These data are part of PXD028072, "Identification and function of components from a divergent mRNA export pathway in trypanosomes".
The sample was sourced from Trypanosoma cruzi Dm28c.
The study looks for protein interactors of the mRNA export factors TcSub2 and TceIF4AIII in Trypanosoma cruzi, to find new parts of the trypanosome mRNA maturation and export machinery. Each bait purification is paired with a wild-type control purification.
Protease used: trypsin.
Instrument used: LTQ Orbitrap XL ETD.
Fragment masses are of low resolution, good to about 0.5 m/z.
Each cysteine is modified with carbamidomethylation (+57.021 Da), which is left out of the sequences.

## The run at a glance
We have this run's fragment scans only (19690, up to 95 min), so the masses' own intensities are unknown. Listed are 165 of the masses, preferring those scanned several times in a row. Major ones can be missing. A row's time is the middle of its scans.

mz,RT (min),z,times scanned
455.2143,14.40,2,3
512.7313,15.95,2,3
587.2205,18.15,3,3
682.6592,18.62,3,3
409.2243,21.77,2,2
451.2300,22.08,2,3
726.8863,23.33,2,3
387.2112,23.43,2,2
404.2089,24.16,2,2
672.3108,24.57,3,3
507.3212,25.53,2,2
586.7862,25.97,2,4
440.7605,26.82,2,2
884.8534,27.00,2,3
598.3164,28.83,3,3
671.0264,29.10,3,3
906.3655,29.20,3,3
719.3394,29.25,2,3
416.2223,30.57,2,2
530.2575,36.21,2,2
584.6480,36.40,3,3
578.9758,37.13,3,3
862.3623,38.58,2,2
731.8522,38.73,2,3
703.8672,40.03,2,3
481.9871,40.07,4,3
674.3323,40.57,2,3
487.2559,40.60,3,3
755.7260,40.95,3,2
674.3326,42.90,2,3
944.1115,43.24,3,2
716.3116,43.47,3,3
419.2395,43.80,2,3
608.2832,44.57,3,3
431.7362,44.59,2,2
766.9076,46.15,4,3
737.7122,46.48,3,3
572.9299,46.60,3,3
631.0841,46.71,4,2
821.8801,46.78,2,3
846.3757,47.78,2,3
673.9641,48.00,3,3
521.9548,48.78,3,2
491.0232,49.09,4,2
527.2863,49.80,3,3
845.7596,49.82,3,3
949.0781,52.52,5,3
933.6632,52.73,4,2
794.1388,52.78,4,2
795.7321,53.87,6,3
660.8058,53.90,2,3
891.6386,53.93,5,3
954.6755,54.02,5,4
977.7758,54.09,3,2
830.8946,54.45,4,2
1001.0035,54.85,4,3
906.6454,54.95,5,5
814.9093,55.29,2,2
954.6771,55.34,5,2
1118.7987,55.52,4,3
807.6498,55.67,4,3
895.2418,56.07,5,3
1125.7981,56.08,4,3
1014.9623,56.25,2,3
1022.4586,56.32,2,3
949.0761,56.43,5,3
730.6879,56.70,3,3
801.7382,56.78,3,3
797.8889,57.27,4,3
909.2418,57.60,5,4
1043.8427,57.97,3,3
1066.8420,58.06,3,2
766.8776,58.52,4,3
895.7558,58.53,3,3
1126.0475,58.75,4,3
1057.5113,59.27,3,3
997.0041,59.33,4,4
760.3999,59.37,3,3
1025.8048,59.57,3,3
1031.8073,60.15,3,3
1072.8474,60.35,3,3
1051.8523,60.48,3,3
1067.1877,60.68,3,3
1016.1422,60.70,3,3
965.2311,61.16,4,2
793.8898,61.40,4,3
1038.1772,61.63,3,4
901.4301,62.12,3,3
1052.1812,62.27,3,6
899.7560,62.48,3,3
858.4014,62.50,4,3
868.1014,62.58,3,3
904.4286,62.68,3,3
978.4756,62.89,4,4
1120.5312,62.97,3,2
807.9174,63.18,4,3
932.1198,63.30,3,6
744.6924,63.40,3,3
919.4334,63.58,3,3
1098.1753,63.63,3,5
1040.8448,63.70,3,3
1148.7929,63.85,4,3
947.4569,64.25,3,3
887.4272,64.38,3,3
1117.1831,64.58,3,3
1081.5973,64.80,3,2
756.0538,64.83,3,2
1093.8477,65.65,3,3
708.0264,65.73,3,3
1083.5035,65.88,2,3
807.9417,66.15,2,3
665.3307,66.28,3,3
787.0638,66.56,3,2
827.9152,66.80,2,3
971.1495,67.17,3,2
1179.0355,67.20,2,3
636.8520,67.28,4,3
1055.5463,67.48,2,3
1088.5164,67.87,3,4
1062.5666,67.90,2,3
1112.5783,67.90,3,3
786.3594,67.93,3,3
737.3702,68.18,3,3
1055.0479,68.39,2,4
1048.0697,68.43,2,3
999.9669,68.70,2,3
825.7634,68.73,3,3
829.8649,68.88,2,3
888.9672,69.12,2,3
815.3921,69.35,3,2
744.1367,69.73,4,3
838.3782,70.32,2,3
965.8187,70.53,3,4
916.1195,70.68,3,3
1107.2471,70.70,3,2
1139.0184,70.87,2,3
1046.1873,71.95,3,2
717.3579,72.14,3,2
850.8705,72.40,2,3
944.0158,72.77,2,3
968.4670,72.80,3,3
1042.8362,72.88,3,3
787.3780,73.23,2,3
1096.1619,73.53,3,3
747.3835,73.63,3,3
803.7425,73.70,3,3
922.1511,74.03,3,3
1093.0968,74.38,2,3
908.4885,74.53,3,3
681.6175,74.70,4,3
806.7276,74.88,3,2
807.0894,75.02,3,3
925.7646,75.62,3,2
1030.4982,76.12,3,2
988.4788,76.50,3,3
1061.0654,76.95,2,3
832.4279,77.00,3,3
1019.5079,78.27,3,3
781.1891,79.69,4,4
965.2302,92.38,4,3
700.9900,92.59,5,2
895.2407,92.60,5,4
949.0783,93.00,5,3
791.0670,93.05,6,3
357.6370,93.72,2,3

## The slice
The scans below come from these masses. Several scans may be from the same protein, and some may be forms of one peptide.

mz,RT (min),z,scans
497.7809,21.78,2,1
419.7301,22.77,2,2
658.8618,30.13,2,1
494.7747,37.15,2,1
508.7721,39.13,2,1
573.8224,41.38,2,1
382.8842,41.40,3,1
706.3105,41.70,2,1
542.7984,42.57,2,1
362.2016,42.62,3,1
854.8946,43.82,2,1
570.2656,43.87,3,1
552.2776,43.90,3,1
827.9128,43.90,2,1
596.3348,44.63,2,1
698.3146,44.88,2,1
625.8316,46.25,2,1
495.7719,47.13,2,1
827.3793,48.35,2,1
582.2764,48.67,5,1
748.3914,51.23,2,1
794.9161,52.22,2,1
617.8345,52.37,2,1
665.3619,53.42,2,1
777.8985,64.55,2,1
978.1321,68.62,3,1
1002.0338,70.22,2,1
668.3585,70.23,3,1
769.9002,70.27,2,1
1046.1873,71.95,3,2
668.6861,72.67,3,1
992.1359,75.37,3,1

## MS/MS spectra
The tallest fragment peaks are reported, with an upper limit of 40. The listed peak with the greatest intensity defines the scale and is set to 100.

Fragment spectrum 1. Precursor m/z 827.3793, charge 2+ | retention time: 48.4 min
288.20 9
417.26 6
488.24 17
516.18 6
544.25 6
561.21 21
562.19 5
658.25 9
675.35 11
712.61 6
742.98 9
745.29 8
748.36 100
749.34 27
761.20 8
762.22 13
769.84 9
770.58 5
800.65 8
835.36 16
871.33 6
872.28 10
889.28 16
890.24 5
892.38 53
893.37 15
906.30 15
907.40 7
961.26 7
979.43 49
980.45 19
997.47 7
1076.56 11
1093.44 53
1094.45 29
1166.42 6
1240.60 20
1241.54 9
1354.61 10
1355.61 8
What it could be:
1) DPSNFNSGSPYAELR: very high, 99%
Assigned peaks: 288.20: y2; 417.26: y3; 488.24: y4; 748.36: y6; 835.36: y7; 892.38: y8; 979.43: y9; 1093.44: y10; 1240.60: y11; 1354.61: y12; 769.84: y14^2; 561.21: b5; 675.35: b6; 762.22: b7; 906.30: b9; 1166.42: b11; 544.25: b5-NH3; 658.25: b6-NH3; 745.29: b7-NH3; 889.28: b9-NH3; 562.19: b5+i; 749.34: y6+i; 890.24: b9-NH3+i; 893.37: y8+i; 907.40: b9+i; 980.45: y9+i; 1094.45: y10+i; 1241.54: y11+i; 1355.61: y12+i

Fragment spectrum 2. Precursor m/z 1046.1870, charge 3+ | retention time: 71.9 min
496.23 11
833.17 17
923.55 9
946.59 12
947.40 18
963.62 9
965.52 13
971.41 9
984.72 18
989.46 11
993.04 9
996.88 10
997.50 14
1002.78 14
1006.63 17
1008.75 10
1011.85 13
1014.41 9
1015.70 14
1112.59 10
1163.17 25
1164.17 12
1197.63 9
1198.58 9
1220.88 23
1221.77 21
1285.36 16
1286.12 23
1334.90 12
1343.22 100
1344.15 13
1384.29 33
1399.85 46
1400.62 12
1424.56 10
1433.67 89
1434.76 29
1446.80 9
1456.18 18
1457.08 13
What it could be:
1) LLLLDEDTCATNLMYRDDLMQQLVPR: high, 90%
Assigned peaks: 984.72: y8; 833.17: y13^2; 946.59: y15^2; 997.50: y16^2; 1112.59: y18^2; 1163.17: y19^2; 1220.88: y20^2; 1285.36: y21^2; 1456.18: y24^2; 1008.75: y25^3; 1433.67: b24^2; 1197.63: y10-NH3; 1446.80: y24-H2O^2

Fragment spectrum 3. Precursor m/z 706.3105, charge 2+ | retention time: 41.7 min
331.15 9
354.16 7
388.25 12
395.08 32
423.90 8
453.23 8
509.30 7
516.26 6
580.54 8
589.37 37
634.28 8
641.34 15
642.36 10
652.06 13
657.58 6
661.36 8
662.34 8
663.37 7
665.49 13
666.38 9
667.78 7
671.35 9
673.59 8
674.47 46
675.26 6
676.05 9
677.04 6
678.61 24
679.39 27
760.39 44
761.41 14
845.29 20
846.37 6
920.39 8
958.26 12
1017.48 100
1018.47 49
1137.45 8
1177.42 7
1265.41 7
What it could be:
1) M(ox)SCPCPFQLQK: very high, 99%
Assigned peaks: 388.25: y3; 516.26: y4; 760.39: y6; 920.39: y7; 1017.48: y8; 509.30: y8^2; 1177.42: y9; 589.37: y9^2; 395.08: b3; 652.06: b5; 1137.45: b9; 1265.41: b10; 634.28: b5-H2O; 761.41: y6+i; 1018.47: y8+i

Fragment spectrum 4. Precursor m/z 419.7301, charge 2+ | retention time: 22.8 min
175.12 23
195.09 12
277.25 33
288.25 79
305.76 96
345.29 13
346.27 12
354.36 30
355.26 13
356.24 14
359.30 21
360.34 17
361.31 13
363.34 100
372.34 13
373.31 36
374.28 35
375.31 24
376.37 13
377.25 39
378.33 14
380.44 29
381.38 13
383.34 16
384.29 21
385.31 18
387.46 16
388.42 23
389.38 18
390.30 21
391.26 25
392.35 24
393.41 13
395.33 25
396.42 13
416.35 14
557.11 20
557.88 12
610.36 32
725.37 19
What it could be:
1) IDGHGAIR: very high, 99%
Assigned peaks: 175.12: y1; 288.25: y2; 359.30: y3; 416.35: y4; 277.25: y5^2; 610.36: y6; 305.76: y6^2; 725.37: y7; 363.34: y7^2

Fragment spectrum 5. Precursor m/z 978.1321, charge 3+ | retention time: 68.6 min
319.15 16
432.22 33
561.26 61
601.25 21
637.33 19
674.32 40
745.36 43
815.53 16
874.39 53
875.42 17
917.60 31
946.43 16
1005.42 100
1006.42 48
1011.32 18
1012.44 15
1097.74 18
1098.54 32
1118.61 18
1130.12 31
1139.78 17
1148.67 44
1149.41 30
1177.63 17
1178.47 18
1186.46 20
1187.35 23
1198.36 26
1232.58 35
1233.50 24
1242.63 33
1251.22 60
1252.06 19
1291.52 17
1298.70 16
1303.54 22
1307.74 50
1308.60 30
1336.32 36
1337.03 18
What it could be:
1) TTTSFVTSDASGSTSQAANIMEALELGSR: very high, 99%
Assigned peaks: 319.15: y3; 432.22: y4; 561.26: y5; 674.32: y6; 745.36: y7; 874.39: y8; 1005.42: y9; 1118.61: y10; 1232.58: y11; 1303.54: y12; 1097.74: y22^2; 1148.67: y23^2; 1198.36: y24^2; 637.33: b6; 1011.32: b10; 815.53: b17^2; 1130.12: b23^2; 1186.46: b24^2; 1251.22: b25^2; 1307.74: b26^2; 1336.32: b27^2; 1177.63: b24-H2O^2; 1298.70: b26-H2O^2; 875.42: y8+i; 1006.42: y9+i; 1233.50: y11+i

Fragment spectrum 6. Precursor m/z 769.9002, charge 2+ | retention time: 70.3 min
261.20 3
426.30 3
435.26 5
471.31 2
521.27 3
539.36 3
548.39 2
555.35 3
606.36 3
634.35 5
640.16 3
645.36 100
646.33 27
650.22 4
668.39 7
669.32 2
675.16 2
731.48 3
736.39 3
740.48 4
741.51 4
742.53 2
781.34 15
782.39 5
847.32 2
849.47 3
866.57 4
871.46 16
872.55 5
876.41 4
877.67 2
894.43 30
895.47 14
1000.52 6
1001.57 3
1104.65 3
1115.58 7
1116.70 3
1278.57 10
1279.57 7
What it could be:
1) IFYDELLPIMER: very high, 99%
Assigned peaks: 435.26: y3; 548.39: y4; 645.36: y5; 871.46: y7; 1000.52: y8; 1115.58: y9; 1278.57: y10; 261.20: b2; 539.36: b4; 668.39: b5; 781.34: b6; 894.43: b7; 1104.65: b9; 740.48: y6-H2O; 521.27: b4-H2O; 650.22: b5-H2O; 876.41: b7-H2O; 646.33: y5+i; 669.32: b5+i; 782.39: b6+i; 872.55: y7+i; 895.47: b7+i; 1001.57: y8+i; 1116.70: y9+i; 1279.57: y10+i

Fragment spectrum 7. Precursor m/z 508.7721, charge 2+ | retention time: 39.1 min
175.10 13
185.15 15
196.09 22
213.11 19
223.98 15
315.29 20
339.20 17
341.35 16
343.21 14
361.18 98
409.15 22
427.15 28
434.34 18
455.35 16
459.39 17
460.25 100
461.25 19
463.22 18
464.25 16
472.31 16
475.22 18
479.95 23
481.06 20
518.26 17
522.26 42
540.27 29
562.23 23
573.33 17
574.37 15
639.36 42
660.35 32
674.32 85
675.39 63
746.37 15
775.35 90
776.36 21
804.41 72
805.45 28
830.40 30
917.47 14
What it could be:
1) VSGVGVDS(fo)IR: low, 40%
Assigned peaks: 175.10: y1; 518.26: y4; 674.32: y6; 830.40: y8; 917.47: y9; 459.39: y9^2; 343.21: b4; 315.29: a4

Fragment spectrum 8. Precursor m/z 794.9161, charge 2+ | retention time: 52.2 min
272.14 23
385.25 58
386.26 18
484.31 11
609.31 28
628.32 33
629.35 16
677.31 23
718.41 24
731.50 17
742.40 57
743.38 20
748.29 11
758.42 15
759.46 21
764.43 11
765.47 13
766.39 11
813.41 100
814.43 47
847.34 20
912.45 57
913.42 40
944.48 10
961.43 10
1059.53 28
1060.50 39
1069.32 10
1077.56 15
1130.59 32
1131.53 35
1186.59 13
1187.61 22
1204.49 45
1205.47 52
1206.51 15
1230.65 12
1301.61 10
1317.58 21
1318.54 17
What it could be:
1) AAGCVAFVANGSVLPR: very high, 99%
Assigned peaks: 272.14: y2; 385.25: y3; 484.31: y4; 628.32: y6; 742.40: y7; 813.41: y8; 912.45: y9; 1059.53: y10; 1130.59: y11; 759.46: y15^2; 677.31: b7; 847.34: b9; 961.43: b10; 1204.49: b13; 1317.58: b14; 944.48: b10-NH3; 1186.59: b13-H2O; 748.29: a8; 386.26: y3+i; 629.35: y6+i; 743.38: y7+i; 814.43: y8+i; 913.42: y9+i; 1318.54: b14+i

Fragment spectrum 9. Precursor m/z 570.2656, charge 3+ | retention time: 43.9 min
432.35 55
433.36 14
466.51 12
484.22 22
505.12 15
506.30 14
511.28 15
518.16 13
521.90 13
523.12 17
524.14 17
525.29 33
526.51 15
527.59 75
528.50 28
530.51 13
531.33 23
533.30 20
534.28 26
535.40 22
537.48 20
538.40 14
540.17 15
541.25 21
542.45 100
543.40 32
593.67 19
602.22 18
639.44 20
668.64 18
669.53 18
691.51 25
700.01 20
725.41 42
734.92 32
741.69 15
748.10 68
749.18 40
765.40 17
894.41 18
What it could be:
1) ILQCSELSSCVPCR: high, 90%
Assigned peaks: 432.35: y3; 531.33: y4; 691.51: y5; 466.51: b8^2; 639.44: b11^2

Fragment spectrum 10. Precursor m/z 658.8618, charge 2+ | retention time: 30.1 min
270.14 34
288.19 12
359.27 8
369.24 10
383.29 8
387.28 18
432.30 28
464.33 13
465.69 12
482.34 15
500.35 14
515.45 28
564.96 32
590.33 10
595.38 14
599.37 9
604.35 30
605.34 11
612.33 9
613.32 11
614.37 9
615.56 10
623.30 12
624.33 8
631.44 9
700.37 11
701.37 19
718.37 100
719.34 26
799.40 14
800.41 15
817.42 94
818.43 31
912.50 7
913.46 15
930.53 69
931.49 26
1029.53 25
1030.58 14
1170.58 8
What it could be:
1) STVVLVNGDREK: very high, 99%
Assigned peaks: 432.30: y3; 604.35: y5; 718.37: y6; 817.42: y7; 930.53: y8; 465.69: y8^2; 1029.53: y9; 515.45: y9^2; 564.96: y10^2; 615.56: y11^2; 288.19: b3; 387.28: b4; 500.35: b5; 599.37: b6; 1170.58: b11; 700.37: y6-H2O; 701.37: y6-NH3; 799.40: y7-H2O; 800.41: y7-NH3; 912.50: y8-H2O; 913.46: y8-NH3; 270.14: b3-H2O; 369.24: b4-H2O; 482.34: b5-H2O; 359.27: a4; 605.34: y5+i; 719.34: y6+i; 818.43: y7+i; 931.49: y8+i; 1030.58: y9+i

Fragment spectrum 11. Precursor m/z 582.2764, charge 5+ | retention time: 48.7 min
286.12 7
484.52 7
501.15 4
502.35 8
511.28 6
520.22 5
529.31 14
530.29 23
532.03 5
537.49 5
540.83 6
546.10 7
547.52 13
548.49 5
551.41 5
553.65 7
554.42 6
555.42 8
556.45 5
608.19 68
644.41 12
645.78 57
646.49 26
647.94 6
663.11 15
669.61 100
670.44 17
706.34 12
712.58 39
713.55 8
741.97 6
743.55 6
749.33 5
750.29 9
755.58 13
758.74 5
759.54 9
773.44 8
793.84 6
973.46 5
What it could be:
1) CVVGLDEEALYQHVTCVHDQEHLR: high, 90%
Assigned peaks: 647.94: y10^2; 608.19: y14^3; 645.78: y15^3; 669.61: y16^3; 712.58: y17^3; 529.31: b5; 644.41: b6; 773.44: b7; 973.46: b9; 755.58: y18^3 or b7-H2O

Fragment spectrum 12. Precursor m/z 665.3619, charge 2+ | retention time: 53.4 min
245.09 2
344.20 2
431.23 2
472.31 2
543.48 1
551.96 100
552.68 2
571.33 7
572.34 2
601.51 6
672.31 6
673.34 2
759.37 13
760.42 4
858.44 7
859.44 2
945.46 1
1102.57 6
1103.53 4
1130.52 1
What it could be:
1) GAVPFVSPASLER: high, 90%
Assigned peaks: 672.31: y6; 759.37: y7; 858.44: y8; 1102.57: y10; 551.96: y10^2; 601.51: y11^2; 571.33: b6; 572.34: b6+i; 673.34: y6+i; 760.42: y7+i; 859.44: y8+i; 1103.53: y10+i

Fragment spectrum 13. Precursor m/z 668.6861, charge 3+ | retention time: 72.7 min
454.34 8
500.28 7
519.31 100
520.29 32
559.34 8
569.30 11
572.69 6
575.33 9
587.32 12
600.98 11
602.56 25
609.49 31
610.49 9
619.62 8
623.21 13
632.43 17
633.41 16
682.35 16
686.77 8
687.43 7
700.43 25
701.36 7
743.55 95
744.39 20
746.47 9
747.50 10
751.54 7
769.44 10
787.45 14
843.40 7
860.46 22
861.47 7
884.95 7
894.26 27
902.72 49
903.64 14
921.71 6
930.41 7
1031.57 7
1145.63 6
What it could be:
1) SIN(deam)GVDISPFINNLPFQK: high, 95%
Assigned peaks: 519.31: y4; 632.43: y5; 746.47: y6; 860.46: y7; 609.49: y10^2; 902.72: y16^2; 587.32: b6; 700.43: b7; 787.45: b8; 1031.57: b10; 686.77: b13^2; 743.55: b14^2; 843.40: y7-NH3; 454.34: b5-H2O; 569.30: b6-H2O; 682.35: b7-H2O; 769.44: b8-H2O; 559.34: a6; 520.29: y4+i; 701.36: b7+i; 861.47: y7+i

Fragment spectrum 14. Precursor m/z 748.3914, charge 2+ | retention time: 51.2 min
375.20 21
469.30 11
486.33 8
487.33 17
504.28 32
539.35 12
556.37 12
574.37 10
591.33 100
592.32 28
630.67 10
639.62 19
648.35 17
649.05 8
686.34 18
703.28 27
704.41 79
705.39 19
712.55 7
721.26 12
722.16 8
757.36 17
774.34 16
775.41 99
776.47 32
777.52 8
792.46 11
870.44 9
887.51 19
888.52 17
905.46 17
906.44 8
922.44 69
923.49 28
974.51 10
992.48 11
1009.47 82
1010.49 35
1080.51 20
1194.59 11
What it could be:
1) SLTNASFALSETVR: very high, 99%
Assigned peaks: 375.20: y3; 504.28: y4; 591.33: y5; 704.41: y6; 775.41: y7; 922.44: y8; 1009.47: y9; 1080.51: y10; 1194.59: y11; 648.35: y12^2; 487.33: b5; 574.37: b6; 721.26: b7; 792.46: b8; 905.46: b9; 992.48: b10; 486.33: y4-H2O; 686.34: y6-H2O; 757.36: y7-H2O; 469.30: b5-H2O; 556.37: b6-H2O; 703.28: b7-H2O; 774.34: b8-H2O; 887.51: b9-H2O; 974.51: b10-H2O; 592.32: y5+i; 705.39: y6+i; 776.47: y7+i; 906.44: b9+i; 923.49: y8+i; 1010.49: y9+i

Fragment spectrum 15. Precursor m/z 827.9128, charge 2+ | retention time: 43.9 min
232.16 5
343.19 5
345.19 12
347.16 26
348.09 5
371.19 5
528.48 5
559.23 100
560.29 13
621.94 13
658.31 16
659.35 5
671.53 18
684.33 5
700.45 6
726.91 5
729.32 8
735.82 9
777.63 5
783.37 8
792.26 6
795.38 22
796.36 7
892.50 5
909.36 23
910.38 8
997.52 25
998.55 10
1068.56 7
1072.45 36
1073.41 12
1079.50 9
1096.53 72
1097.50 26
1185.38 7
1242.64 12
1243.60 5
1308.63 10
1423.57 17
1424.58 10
What it could be:
1) ALEVGIYNHVPDDGR: very high, 99%
Assigned peaks: 232.16: y2; 347.16: y3; 559.23: y5; 658.31: y6; 795.38: y7; 909.36: y8; 1072.45: y9; 1242.64: y11; 621.94: y11^2; 671.53: y12^2; 735.82: y13^2; 792.26: y14^2; 997.52: b9; 1096.53: b10; 1308.63: b12; 1423.57: b13; 892.50: y8-NH3; 726.91: y13-H2O^2; 783.37: y14-H2O^2; 729.32: b7-NH3; 1079.50: b10-NH3; 1068.56: a10; 560.29: y5+i; 659.35: y6+i; 796.36: y7+i; 910.38: y8+i; 998.55: b9+i; 1073.41: y9+i; 1097.50: b10+i; 1243.60: y11+i; 1424.58: b13+i

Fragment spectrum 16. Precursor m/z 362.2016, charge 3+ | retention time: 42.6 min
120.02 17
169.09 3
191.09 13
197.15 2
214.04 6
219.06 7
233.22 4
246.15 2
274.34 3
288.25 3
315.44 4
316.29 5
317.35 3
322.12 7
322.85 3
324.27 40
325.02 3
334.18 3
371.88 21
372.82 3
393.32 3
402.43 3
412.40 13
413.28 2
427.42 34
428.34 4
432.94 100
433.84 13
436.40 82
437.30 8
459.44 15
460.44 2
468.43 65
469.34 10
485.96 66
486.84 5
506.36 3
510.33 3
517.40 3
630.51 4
What it could be:
1) GGVEVHLFAR: very high, 99%
Assigned peaks: 246.15: y2; 393.32: y3; 506.36: y4; 371.88: y6^2; 436.40: y7^2; 485.96: y8^2; 324.27: y8^3; 214.04: b3; 427.42: y7-H2O^2; 120.02: imm(F)

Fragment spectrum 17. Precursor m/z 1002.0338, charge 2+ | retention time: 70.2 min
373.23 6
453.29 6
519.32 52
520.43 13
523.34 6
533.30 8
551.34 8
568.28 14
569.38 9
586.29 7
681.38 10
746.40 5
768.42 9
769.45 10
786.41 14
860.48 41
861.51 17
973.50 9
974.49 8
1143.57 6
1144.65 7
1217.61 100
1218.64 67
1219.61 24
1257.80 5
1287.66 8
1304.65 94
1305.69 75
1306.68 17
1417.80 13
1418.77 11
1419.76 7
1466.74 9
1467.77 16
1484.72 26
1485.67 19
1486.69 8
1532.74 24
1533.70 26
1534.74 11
Compared with scan 13, this peptide measures about 0.98 Da lighter. Shared peaks include scan 13's y4, y6 and y7.
What it could be:
1) SINGVDISPFINNLPFQK: high, 90%
Assigned peaks: 519.32: y4; 746.40: y6; 860.48: y7; 973.50: y8; 1217.61: y10; 1304.65: y11; 1417.80: y12; 1532.74: y13; 586.29: b6; 786.41: b8; 1143.57: b11; 1257.80: b12; 1484.72: b14; 1287.66: y11-NH3; 453.29: b5-H2O; 568.28: b6-H2O; 681.38: b7-H2O; 768.42: b8-H2O; 769.45: b8-NH3; 1466.74: b14-H2O; 1467.77: b14-NH3; 520.43: y4+i; 861.51: y7+i; 1218.64: y10+i; 1305.69: y11+i; 1418.77: y12+i; 1485.67: b14+i; 1533.70: y13+i

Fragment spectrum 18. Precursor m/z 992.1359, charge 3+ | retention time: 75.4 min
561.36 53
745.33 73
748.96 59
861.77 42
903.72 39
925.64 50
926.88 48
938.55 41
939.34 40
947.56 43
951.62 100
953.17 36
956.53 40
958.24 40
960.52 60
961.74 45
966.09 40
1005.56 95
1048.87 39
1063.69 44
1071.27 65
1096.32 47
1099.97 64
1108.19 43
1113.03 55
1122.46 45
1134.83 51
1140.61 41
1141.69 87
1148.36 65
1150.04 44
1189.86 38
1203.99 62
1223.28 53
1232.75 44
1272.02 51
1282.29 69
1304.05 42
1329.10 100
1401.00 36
What it could be:
1) (ac)-TTTSFVTSDASGSTSQAANIMEALELGSR: very low, 35%
Assigned peaks: 561.36: y5; 745.33: y7; 1005.56: y9; 1232.75: y11; 1140.61: b11; 1329.10: b26^2; 1401.00: b28^2; 1272.02: y25^2 or b25^2

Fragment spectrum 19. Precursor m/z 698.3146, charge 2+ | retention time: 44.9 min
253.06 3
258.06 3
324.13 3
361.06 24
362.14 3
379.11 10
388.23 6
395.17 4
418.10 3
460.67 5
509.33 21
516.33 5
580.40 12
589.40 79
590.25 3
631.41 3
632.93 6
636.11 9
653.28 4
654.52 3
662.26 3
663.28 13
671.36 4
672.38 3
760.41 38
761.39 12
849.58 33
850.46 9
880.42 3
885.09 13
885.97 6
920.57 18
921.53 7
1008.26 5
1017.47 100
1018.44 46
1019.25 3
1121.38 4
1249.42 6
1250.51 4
Compared with scan 3, this peptide measures about 15.99 Da lighter. Recurring here: scan 3's y3, y4, y6, y7, y8, y8^2 and y9^2. Shifted by that mass: that scan's b3 to 379.11, b5 to 636.11, b9 to 1121.38, b10 to 1249.42.
What it could be:
1) MSCPCPFQLQK: very high, 99%
Assigned peaks: 388.23: y3; 516.33: y4; 663.28: y5; 760.41: y6; 920.57: y7; 460.67: y7^2; 1017.47: y8; 509.33: y8^2; 589.40: y9^2; 632.93: y10^2; 379.11: b3; 636.11: b5; 880.42: b7; 1008.26: b8; 1121.38: b9; 1249.42: b10; 258.06: y2-NH3; 361.06: b3-H2O; 362.14: b3-H2O+i; 761.39: y6+i; 921.53: y7+i; 1018.44: y8+i; 1250.51: b10+i

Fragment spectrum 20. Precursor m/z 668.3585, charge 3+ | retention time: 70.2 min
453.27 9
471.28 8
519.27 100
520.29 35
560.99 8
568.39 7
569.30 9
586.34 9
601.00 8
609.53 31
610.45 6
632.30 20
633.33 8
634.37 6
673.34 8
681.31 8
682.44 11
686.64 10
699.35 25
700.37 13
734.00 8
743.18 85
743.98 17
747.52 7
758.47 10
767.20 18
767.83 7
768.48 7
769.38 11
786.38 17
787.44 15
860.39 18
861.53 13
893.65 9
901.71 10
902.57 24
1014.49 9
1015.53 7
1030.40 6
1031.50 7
Same neutral mass as scan 17, at another charge and at about the same time. Recurring here: that scan's b6, b8, y4 and y7.
What it could be:
1) SINGVDISPFINNLPFQK: very high, 99%
Assigned peaks: 519.27: y4; 632.30: y5; 860.39: y7; 560.99: y9^2; 609.53: y10^2; 767.20: y13^2; 471.28: b5; 586.34: b6; 699.35: b7; 786.38: b8; 1030.40: b10; 686.64: b13^2; 743.18: b14^2; 453.27: b5-H2O; 568.39: b6-H2O; 569.30: b6-NH3; 681.31: b7-H2O; 768.48: b8-H2O; 769.38: b8-NH3; 734.00: b14-H2O^2; 520.29: y4+i; 633.33: y5+i; 700.37: b7+i; 861.53: y7+i

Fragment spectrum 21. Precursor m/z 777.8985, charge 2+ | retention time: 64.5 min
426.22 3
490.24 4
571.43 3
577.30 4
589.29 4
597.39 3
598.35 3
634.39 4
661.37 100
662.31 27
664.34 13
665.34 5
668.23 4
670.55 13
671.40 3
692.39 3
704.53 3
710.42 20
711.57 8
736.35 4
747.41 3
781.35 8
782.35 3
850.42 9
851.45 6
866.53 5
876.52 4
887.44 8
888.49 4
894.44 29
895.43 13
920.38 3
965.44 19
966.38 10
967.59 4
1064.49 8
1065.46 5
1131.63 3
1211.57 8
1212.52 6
Compared with scan 6, this peptide measures about 16.00 Da heavier. Recurring here: that scan's b5, b6 and b7. Shifted by that mass: scan 6's y5 to 661.37, y7 to 887.44, y9 to 1131.63.
What it could be:
1) IFYDELLPIM(ox)ER: high, 90%
Assigned peaks: 661.37: y5; 887.44: y7; 1131.63: y9; 668.23: b5; 781.35: b6; 894.44: b7; 876.52: b7-H2O; 866.53: a7; 662.31: y5+i; 782.35: b6+i; 888.49: y7+i; 895.43: b7+i

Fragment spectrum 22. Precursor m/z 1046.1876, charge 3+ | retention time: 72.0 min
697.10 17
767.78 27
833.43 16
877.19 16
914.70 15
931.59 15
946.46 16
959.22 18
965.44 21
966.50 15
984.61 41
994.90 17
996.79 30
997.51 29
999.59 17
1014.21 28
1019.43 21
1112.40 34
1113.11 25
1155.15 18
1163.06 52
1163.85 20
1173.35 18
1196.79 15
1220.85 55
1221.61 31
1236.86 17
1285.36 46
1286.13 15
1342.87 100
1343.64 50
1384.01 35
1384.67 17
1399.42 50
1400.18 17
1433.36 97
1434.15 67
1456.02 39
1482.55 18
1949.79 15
Same precursor as scan 2 and at about the same time. Recurring here: that scan's b24^2, y8, y15^2, y18^2, y19^2, y20^2, y21^2 and y24^2.
What it could be:
1) LLLLDEDTCATNLMYRDDLMQQLVPR: very high, 99%
Assigned peaks: 984.61: y8; 767.78: y12^2; 946.46: y15^2; 996.79: y16^2; 1112.40: y18^2; 1163.06: y19^2; 1220.85: y20^2; 1285.36: y21^2; 1342.87: y22^2; 1399.42: y23^2; 1456.02: y24^2; 1019.43: b17^2; 1384.01: b23^2; 1433.36: b24^2

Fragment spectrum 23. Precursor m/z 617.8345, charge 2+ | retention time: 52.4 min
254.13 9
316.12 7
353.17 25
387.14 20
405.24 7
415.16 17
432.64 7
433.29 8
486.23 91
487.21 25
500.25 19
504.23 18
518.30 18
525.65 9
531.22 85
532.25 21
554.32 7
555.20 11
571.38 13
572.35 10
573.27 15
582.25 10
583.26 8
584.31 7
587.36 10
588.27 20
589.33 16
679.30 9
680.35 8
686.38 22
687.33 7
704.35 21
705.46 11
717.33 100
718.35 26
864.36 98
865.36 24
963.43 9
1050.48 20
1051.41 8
What it could be:
1) AISVFVSPMQR: high, 95%
Assigned peaks: 531.22: y4; 717.33: y6; 864.36: y7; 432.64: y7^2; 963.43: y8; 1050.48: y9; 525.65: y9^2; 582.25: y10^2; 518.30: b5; 704.35: b7; 573.27: y10-H2O^2; 254.13: b3-H2O; 353.17: b4-H2O; 500.25: b5-H2O; 686.38: b7-H2O; 532.25: y4+i; 687.33: b7-H2O+i; 705.46: b7+i; 718.35: y6+i; 865.36: y7+i; 1051.41: y9+i

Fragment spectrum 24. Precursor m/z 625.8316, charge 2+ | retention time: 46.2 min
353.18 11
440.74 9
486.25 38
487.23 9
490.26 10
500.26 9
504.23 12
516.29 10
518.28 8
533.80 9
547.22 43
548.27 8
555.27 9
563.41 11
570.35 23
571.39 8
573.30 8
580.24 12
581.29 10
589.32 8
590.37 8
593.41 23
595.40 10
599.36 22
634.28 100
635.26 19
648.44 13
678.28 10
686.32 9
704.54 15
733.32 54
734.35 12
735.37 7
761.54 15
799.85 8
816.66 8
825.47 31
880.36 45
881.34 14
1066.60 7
Relative to scan 23, the neutral mass is about 15.99 Da heavier. Shared peaks include that scan's b5. Shifted by that mass, divided by the ion's charge: that scan's y4 to 547.22, y6 to 733.32, y7 to 880.36, y7^2 to 440.74, y9 to 1066.60.
What it could be:
1) AISVFVSPM(ox)QR: very high, 99%
Assigned peaks: 547.22: y4; 634.28: y5; 733.32: y6; 880.36: y7; 440.74: y7^2; 1066.60: y9; 533.80: y9^2; 590.37: y10^2; 518.28: b5; 353.18: b4-H2O; 500.26: b5-H2O; 599.36: b6-H2O; 686.32: b7-H2O; 589.32: a6; 490.26: y8^2 or a5; 548.27: y4+i; 635.26: y5+i; 734.35: y6+i; 881.34: y7+i

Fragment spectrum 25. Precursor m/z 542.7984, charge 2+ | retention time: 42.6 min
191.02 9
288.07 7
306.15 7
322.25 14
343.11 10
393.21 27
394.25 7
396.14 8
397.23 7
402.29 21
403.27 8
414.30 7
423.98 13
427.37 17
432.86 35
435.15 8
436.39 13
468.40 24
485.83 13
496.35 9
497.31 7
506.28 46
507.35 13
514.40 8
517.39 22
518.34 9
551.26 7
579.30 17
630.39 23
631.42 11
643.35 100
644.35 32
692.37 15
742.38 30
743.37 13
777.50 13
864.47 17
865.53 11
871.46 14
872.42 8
Same neutral mass as scan 16, at another charge and at about the same time. Recurring here: that scan's y3, y4, y7^2 and y8^2.
What it could be:
1) GGVEVHLFAR: very high, 99%
Assigned peaks: 393.21: y3; 506.28: y4; 643.35: y5; 322.25: y5^2; 742.38: y6; 871.46: y7; 436.39: y7^2; 485.83: y8^2; 514.40: y9^2; 343.11: b4; 579.30: b6; 692.37: b7; 414.30: a5; 551.26: a6; 394.25: y3+i; 507.35: y4+i; 644.35: y5+i; 743.37: y6+i; 872.42: y7+i

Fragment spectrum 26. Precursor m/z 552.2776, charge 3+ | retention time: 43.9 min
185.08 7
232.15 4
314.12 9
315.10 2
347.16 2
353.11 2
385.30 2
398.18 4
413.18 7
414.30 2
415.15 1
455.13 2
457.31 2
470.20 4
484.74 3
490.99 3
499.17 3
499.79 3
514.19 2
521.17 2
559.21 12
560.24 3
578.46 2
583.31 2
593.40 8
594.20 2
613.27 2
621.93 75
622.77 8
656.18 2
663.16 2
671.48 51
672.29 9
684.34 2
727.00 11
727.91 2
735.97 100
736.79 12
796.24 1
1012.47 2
The same neutral mass as scan 15, in a different charge state and at about the same time. Recurring here: that scan's y2, y3, y5, y11^2, y12^2 and y13^2.
What it could be:
1) ALEVGIYNHVPDDGR: very high, 99%
Assigned peaks: 232.15: y2; 347.16: y3; 559.21: y5; 398.18: y7^2; 455.13: y8^2; 593.40: y10^2; 621.93: y11^2; 671.48: y12^2; 735.97: y13^2; 185.08: b2; 314.12: b3; 413.18: b4; 470.20: b5; 583.31: b6; 499.17: b9^2; 727.00: y13-H2O^2; 414.30: b4+i; 560.24: y5+i

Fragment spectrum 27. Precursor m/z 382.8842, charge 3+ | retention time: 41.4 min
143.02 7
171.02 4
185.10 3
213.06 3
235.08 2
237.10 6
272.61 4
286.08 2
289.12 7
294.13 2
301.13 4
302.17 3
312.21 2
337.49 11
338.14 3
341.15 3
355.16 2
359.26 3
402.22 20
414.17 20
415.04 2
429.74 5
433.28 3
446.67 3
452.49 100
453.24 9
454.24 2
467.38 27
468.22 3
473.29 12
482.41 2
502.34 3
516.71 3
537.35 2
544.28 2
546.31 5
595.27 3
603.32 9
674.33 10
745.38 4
What it could be:
1) RFEIGAALNR: very high, 99%
Assigned peaks: 289.12: y2; 402.22: y3; 473.29: y4; 237.10: y4^2; 544.28: y5; 272.61: y5^2; 301.13: y6^2; 433.28: b3; 546.31: b4; 603.32: b5; 674.33: b6; 337.49: b6^2; 745.38: b7; 429.74: b8^2

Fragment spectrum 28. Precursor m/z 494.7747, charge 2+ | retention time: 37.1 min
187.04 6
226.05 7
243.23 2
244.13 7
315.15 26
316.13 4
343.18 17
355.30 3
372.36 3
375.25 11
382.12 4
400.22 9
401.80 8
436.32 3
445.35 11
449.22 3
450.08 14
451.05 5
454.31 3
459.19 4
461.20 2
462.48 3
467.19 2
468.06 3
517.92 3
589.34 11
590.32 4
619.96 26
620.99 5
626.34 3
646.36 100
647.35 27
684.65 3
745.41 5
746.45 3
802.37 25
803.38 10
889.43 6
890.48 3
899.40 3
What it could be:
1) VSGVGVDSIR: very high, 99%
Assigned peaks: 375.25: y3; 589.34: y5; 646.36: y6; 745.41: y7; 802.37: y8; 401.80: y8^2; 889.43: y9; 445.35: y9^2; 187.04: b2; 244.13: b3; 343.18: b4; 400.22: b5; 226.05: b3-H2O; 382.12: b5-H2O; 315.15: a4; 590.32: y5+i; 647.35: y6+i; 746.45: y7+i; 803.38: y8+i; 890.48: y9+i

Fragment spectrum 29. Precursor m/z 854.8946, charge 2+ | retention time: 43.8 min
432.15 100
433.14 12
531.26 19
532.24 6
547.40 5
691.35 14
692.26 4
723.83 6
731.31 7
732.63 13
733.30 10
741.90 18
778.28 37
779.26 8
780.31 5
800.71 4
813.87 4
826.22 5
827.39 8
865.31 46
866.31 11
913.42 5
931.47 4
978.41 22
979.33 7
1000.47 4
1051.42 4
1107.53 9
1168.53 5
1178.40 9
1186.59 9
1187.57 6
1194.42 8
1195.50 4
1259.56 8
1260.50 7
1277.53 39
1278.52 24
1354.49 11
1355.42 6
The same neutral mass as scan 9, at another charge and at about the same time. Recurring here: scan 9's y3, y4 and y5.
What it could be:
1) ILQCSELSSCVPCR: very high, 99%
Assigned peaks: 432.15: y3; 531.26: y4; 691.35: y5; 778.28: y6; 865.31: y7; 978.41: y8; 1107.53: y9; 1194.42: y10; 1354.49: y11; 741.90: y12^2; 731.31: b6; 931.47: b8; 1178.40: b10; 1277.53: b11; 827.39: b7-NH3; 913.42: b8-H2O; 1000.47: b9-H2O; 1259.56: b11-H2O; 433.14: y3+i; 532.24: y4+i; 692.26: y5+i; 779.26: y6+i; 866.31: y7+i; 979.33: y8+i; 1195.50: y10+i; 1278.52: b11+i; 1355.42: y11+i

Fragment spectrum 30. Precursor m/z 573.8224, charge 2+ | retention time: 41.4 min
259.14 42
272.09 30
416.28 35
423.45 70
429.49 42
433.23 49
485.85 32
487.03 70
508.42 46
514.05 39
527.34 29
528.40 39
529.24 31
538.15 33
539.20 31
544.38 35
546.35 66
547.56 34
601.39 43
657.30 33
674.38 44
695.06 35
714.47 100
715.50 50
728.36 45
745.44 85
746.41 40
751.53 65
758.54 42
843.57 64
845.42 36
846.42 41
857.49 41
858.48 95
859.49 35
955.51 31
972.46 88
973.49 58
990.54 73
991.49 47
The same neutral mass as scan 27, at another charge and at about the same time. Shared peaks include that scan's b3, b4, b6, b7 and y5.
What it could be:
1) RFEIGAALNR: very high, 99%
Assigned peaks: 544.38: y5; 601.39: y6; 714.47: y7; 843.57: y8; 990.54: y9; 433.23: b3; 546.35: b4; 674.38: b6; 745.44: b7; 858.48: b8; 972.46: b9; 272.09: y2-NH3; 527.34: y5-NH3; 715.50: y7+i; 746.41: b7+i; 859.49: b8+i; 973.49: b9+i; 991.49: y9+i

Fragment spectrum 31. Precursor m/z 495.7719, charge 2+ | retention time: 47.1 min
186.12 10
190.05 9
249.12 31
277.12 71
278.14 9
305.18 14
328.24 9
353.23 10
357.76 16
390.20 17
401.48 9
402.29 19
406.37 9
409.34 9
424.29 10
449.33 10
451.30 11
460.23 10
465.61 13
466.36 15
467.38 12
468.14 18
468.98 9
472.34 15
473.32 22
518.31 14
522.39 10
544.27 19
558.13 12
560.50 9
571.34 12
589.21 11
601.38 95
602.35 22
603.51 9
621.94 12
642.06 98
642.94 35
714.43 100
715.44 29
Against scan 30, this peptide measures about 156.10 Da lighter. Recurring here: scan 30's y5, y6 and y7. Moved by the same mass: that scan's b3 to 277.12 (b2 here), b4 to 390.20 (b3 here), b6 to 518.31 (b5 here), b7 to 589.21 (b6 here).
What it could be:
1) FEIGAALNR: very high, 99%
Assigned peaks: 402.29: y3; 473.32: y4; 544.27: y5; 601.38: y6; 714.43: y7; 357.76: y7^2; 277.12: b2; 390.20: b3; 518.31: b5; 589.21: b6; 571.34: b6-H2O; 249.12: a2; 602.35: y6+i; 715.44: y7+i

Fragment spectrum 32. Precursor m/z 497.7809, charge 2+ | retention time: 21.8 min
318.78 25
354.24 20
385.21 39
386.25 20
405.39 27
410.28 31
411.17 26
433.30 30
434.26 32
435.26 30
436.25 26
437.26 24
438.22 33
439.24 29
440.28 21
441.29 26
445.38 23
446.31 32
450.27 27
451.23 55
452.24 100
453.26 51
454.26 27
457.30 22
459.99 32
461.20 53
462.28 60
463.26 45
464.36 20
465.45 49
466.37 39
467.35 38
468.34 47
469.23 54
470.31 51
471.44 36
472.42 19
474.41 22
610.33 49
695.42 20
What it could be:
1) RIDGHGAIR: very low, 30%
Assigned peaks: 610.33: y6; 385.21: b3

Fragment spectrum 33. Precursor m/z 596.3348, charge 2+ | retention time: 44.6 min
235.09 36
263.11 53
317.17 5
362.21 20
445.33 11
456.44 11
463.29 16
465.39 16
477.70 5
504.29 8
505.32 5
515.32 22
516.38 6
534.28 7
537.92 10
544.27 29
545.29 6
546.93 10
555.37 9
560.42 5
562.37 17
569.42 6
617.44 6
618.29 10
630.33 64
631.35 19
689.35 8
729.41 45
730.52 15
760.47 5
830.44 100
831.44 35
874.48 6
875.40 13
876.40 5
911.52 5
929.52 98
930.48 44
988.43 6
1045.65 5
What it could be:
1) VYVTVDPTAVK: very high, 99%
Assigned peaks: 317.17: y3; 515.32: y5; 630.33: y6; 729.41: y7; 830.44: y8; 929.52: y9; 465.39: y9^2; 546.93: y10^2; 263.11: b2; 362.21: b3; 463.29: b4; 562.37: b5; 875.40: b8; 1045.65: b10; 911.52: y9-H2O; 456.44: y9-H2O^2; 537.92: y10-H2O^2; 445.33: b4-H2O; 544.27: b5-H2O; 235.09: a2; 534.28: a5; 516.38: y5+i; 631.35: y6+i; 730.52: y7+i; 831.44: y8+i; 876.40: b8+i; 930.48: y9+i

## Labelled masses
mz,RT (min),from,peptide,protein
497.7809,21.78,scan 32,RIDGHGAIR (only a guess),"Mitochondrial RNA binding complex 1 subunit (V5BHU4), if the peptide is right"
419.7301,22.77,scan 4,IDGHGAIR,Mitochondrial RNA binding complex 1 subunit (V5BHU4)
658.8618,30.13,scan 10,STVVLVNGDREK,Mitochondrial RNA binding complex 1 subunit (V5BHU4)
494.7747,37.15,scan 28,VSGVGVDSIR,Mitochondrial RNA binding complex 1 subunit (V5BHU4)
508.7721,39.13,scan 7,VSGVGVDS(fo)IR (only a guess),"Mitochondrial RNA binding complex 1 subunit (V5BHU4), if the peptide is right"
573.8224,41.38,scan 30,RFEIGAALNR,Mitochondrial RNA binding complex 1 subunit (V5BHU4)
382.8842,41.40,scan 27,RFEIGAALNR,Mitochondrial RNA binding complex 1 subunit (V5BHU4)
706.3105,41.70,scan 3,M(ox)SCPCPFQLQK,Mitochondrial RNA binding complex 1 subunit (V5BHU4)
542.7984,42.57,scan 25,GGVEVHLFAR,Mitochondrial RNA binding complex 1 subunit (V5BHU4)
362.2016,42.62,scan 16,GGVEVHLFAR,Mitochondrial RNA binding complex 1 subunit (V5BHU4)
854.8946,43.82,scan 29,ILQCSELSSCVPCR,Mitochondrial RNA binding complex 1 subunit (V5BHU4)
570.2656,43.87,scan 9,ILQCSELSSCVPCR,Mitochondrial RNA binding complex 1 subunit (V5BHU4)
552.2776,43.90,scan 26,ALEVGIYNHVPDDGR,Mitochondrial RNA binding complex 1 subunit (V5BHU4)
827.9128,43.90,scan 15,ALEVGIYNHVPDDGR,Mitochondrial RNA binding complex 1 subunit (V5BHU4)
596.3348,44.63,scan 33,VYVTVDPTAVK,Mitochondrial RNA binding complex 1 subunit (V5BHU4)
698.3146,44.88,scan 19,MSCPCPFQLQK,Mitochondrial RNA binding complex 1 subunit (V5BHU4)
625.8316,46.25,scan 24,AISVFVSPM(ox)QR,Mitochondrial RNA binding complex 1 subunit (V5BHU4)
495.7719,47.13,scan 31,FEIGAALNR,Mitochondrial RNA binding complex 1 subunit (V5BHU4)
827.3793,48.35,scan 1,DPSNFNSGSPYAELR,Mitochondrial RNA binding complex 1 subunit (V5BHU4)
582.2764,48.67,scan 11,CVVGLDEEALYQHVTCVHDQEHLR,Mitochondrial RNA binding complex 1 subunit (V5BHU4)
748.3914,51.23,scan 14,SLTNASFALSETVR,Mitochondrial RNA binding complex 1 subunit (V5BHU4)
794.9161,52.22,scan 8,AAGCVAFVANGSVLPR,Mitochondrial RNA binding complex 1 subunit (V5BHU4)
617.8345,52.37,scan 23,AISVFVSPMQR,Mitochondrial RNA binding complex 1 subunit (V5BHU4)
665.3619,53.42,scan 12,GAVPFVSPASLER,Mitochondrial RNA binding complex 1 subunit (V5BHU4)
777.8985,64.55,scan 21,IFYDELLPIM(ox)ER,Mitochondrial RNA binding complex 1 subunit (V5BHU4)
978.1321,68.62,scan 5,TTTSFVTSDASGSTSQAANIMEALELGSR,Mitochondrial RNA binding complex 1 subunit (V5BHU4)
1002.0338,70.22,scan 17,SINGVDISPFINNLPFQK,Mitochondrial RNA binding complex 1 subunit (V5BHU4)
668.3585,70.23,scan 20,SINGVDISPFINNLPFQK,Mitochondrial RNA binding complex 1 subunit (V5BHU4)
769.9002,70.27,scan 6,IFYDELLPIMER,Mitochondrial RNA binding complex 1 subunit (V5BHU4)
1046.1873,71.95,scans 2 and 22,LLLLDEDTCATNLMYRDDLMQQLVPR,Mitochondrial RNA binding complex 1 subunit (V5BHU4)
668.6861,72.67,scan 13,SIN(deam)GVDISPFINNLPFQK,Mitochondrial RNA binding complex 1 subunit (V5BHU4)
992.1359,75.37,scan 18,(ac)-TTTSFVTSDASGSTSQAANIMEALELGSR (only a guess),"Mitochondrial RNA binding complex 1 subunit (V5BHU4), if the peptide is right"

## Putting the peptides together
- Scans 1, 2, 3, 4, 5, 6, 8, 9, 10, 11, 12, 13, 14, 15, 16, 17, 19, 20, 21, 22, 23, 24, 25, 26, 27, 28, 29, 30, 31 and 33: 20 peptides of Mitochondrial RNA binding complex 1 subunit (TCDM_03925, V5BHU4). These scans cover residues 37-51, 67-80, 99-123, 164-185, 195-238, 243-258, 270-282, 319-344, 352-424, 496-506, 528-537 and 641-650 of its 662 residues. Scans 7, 18 and 32 may belong here too.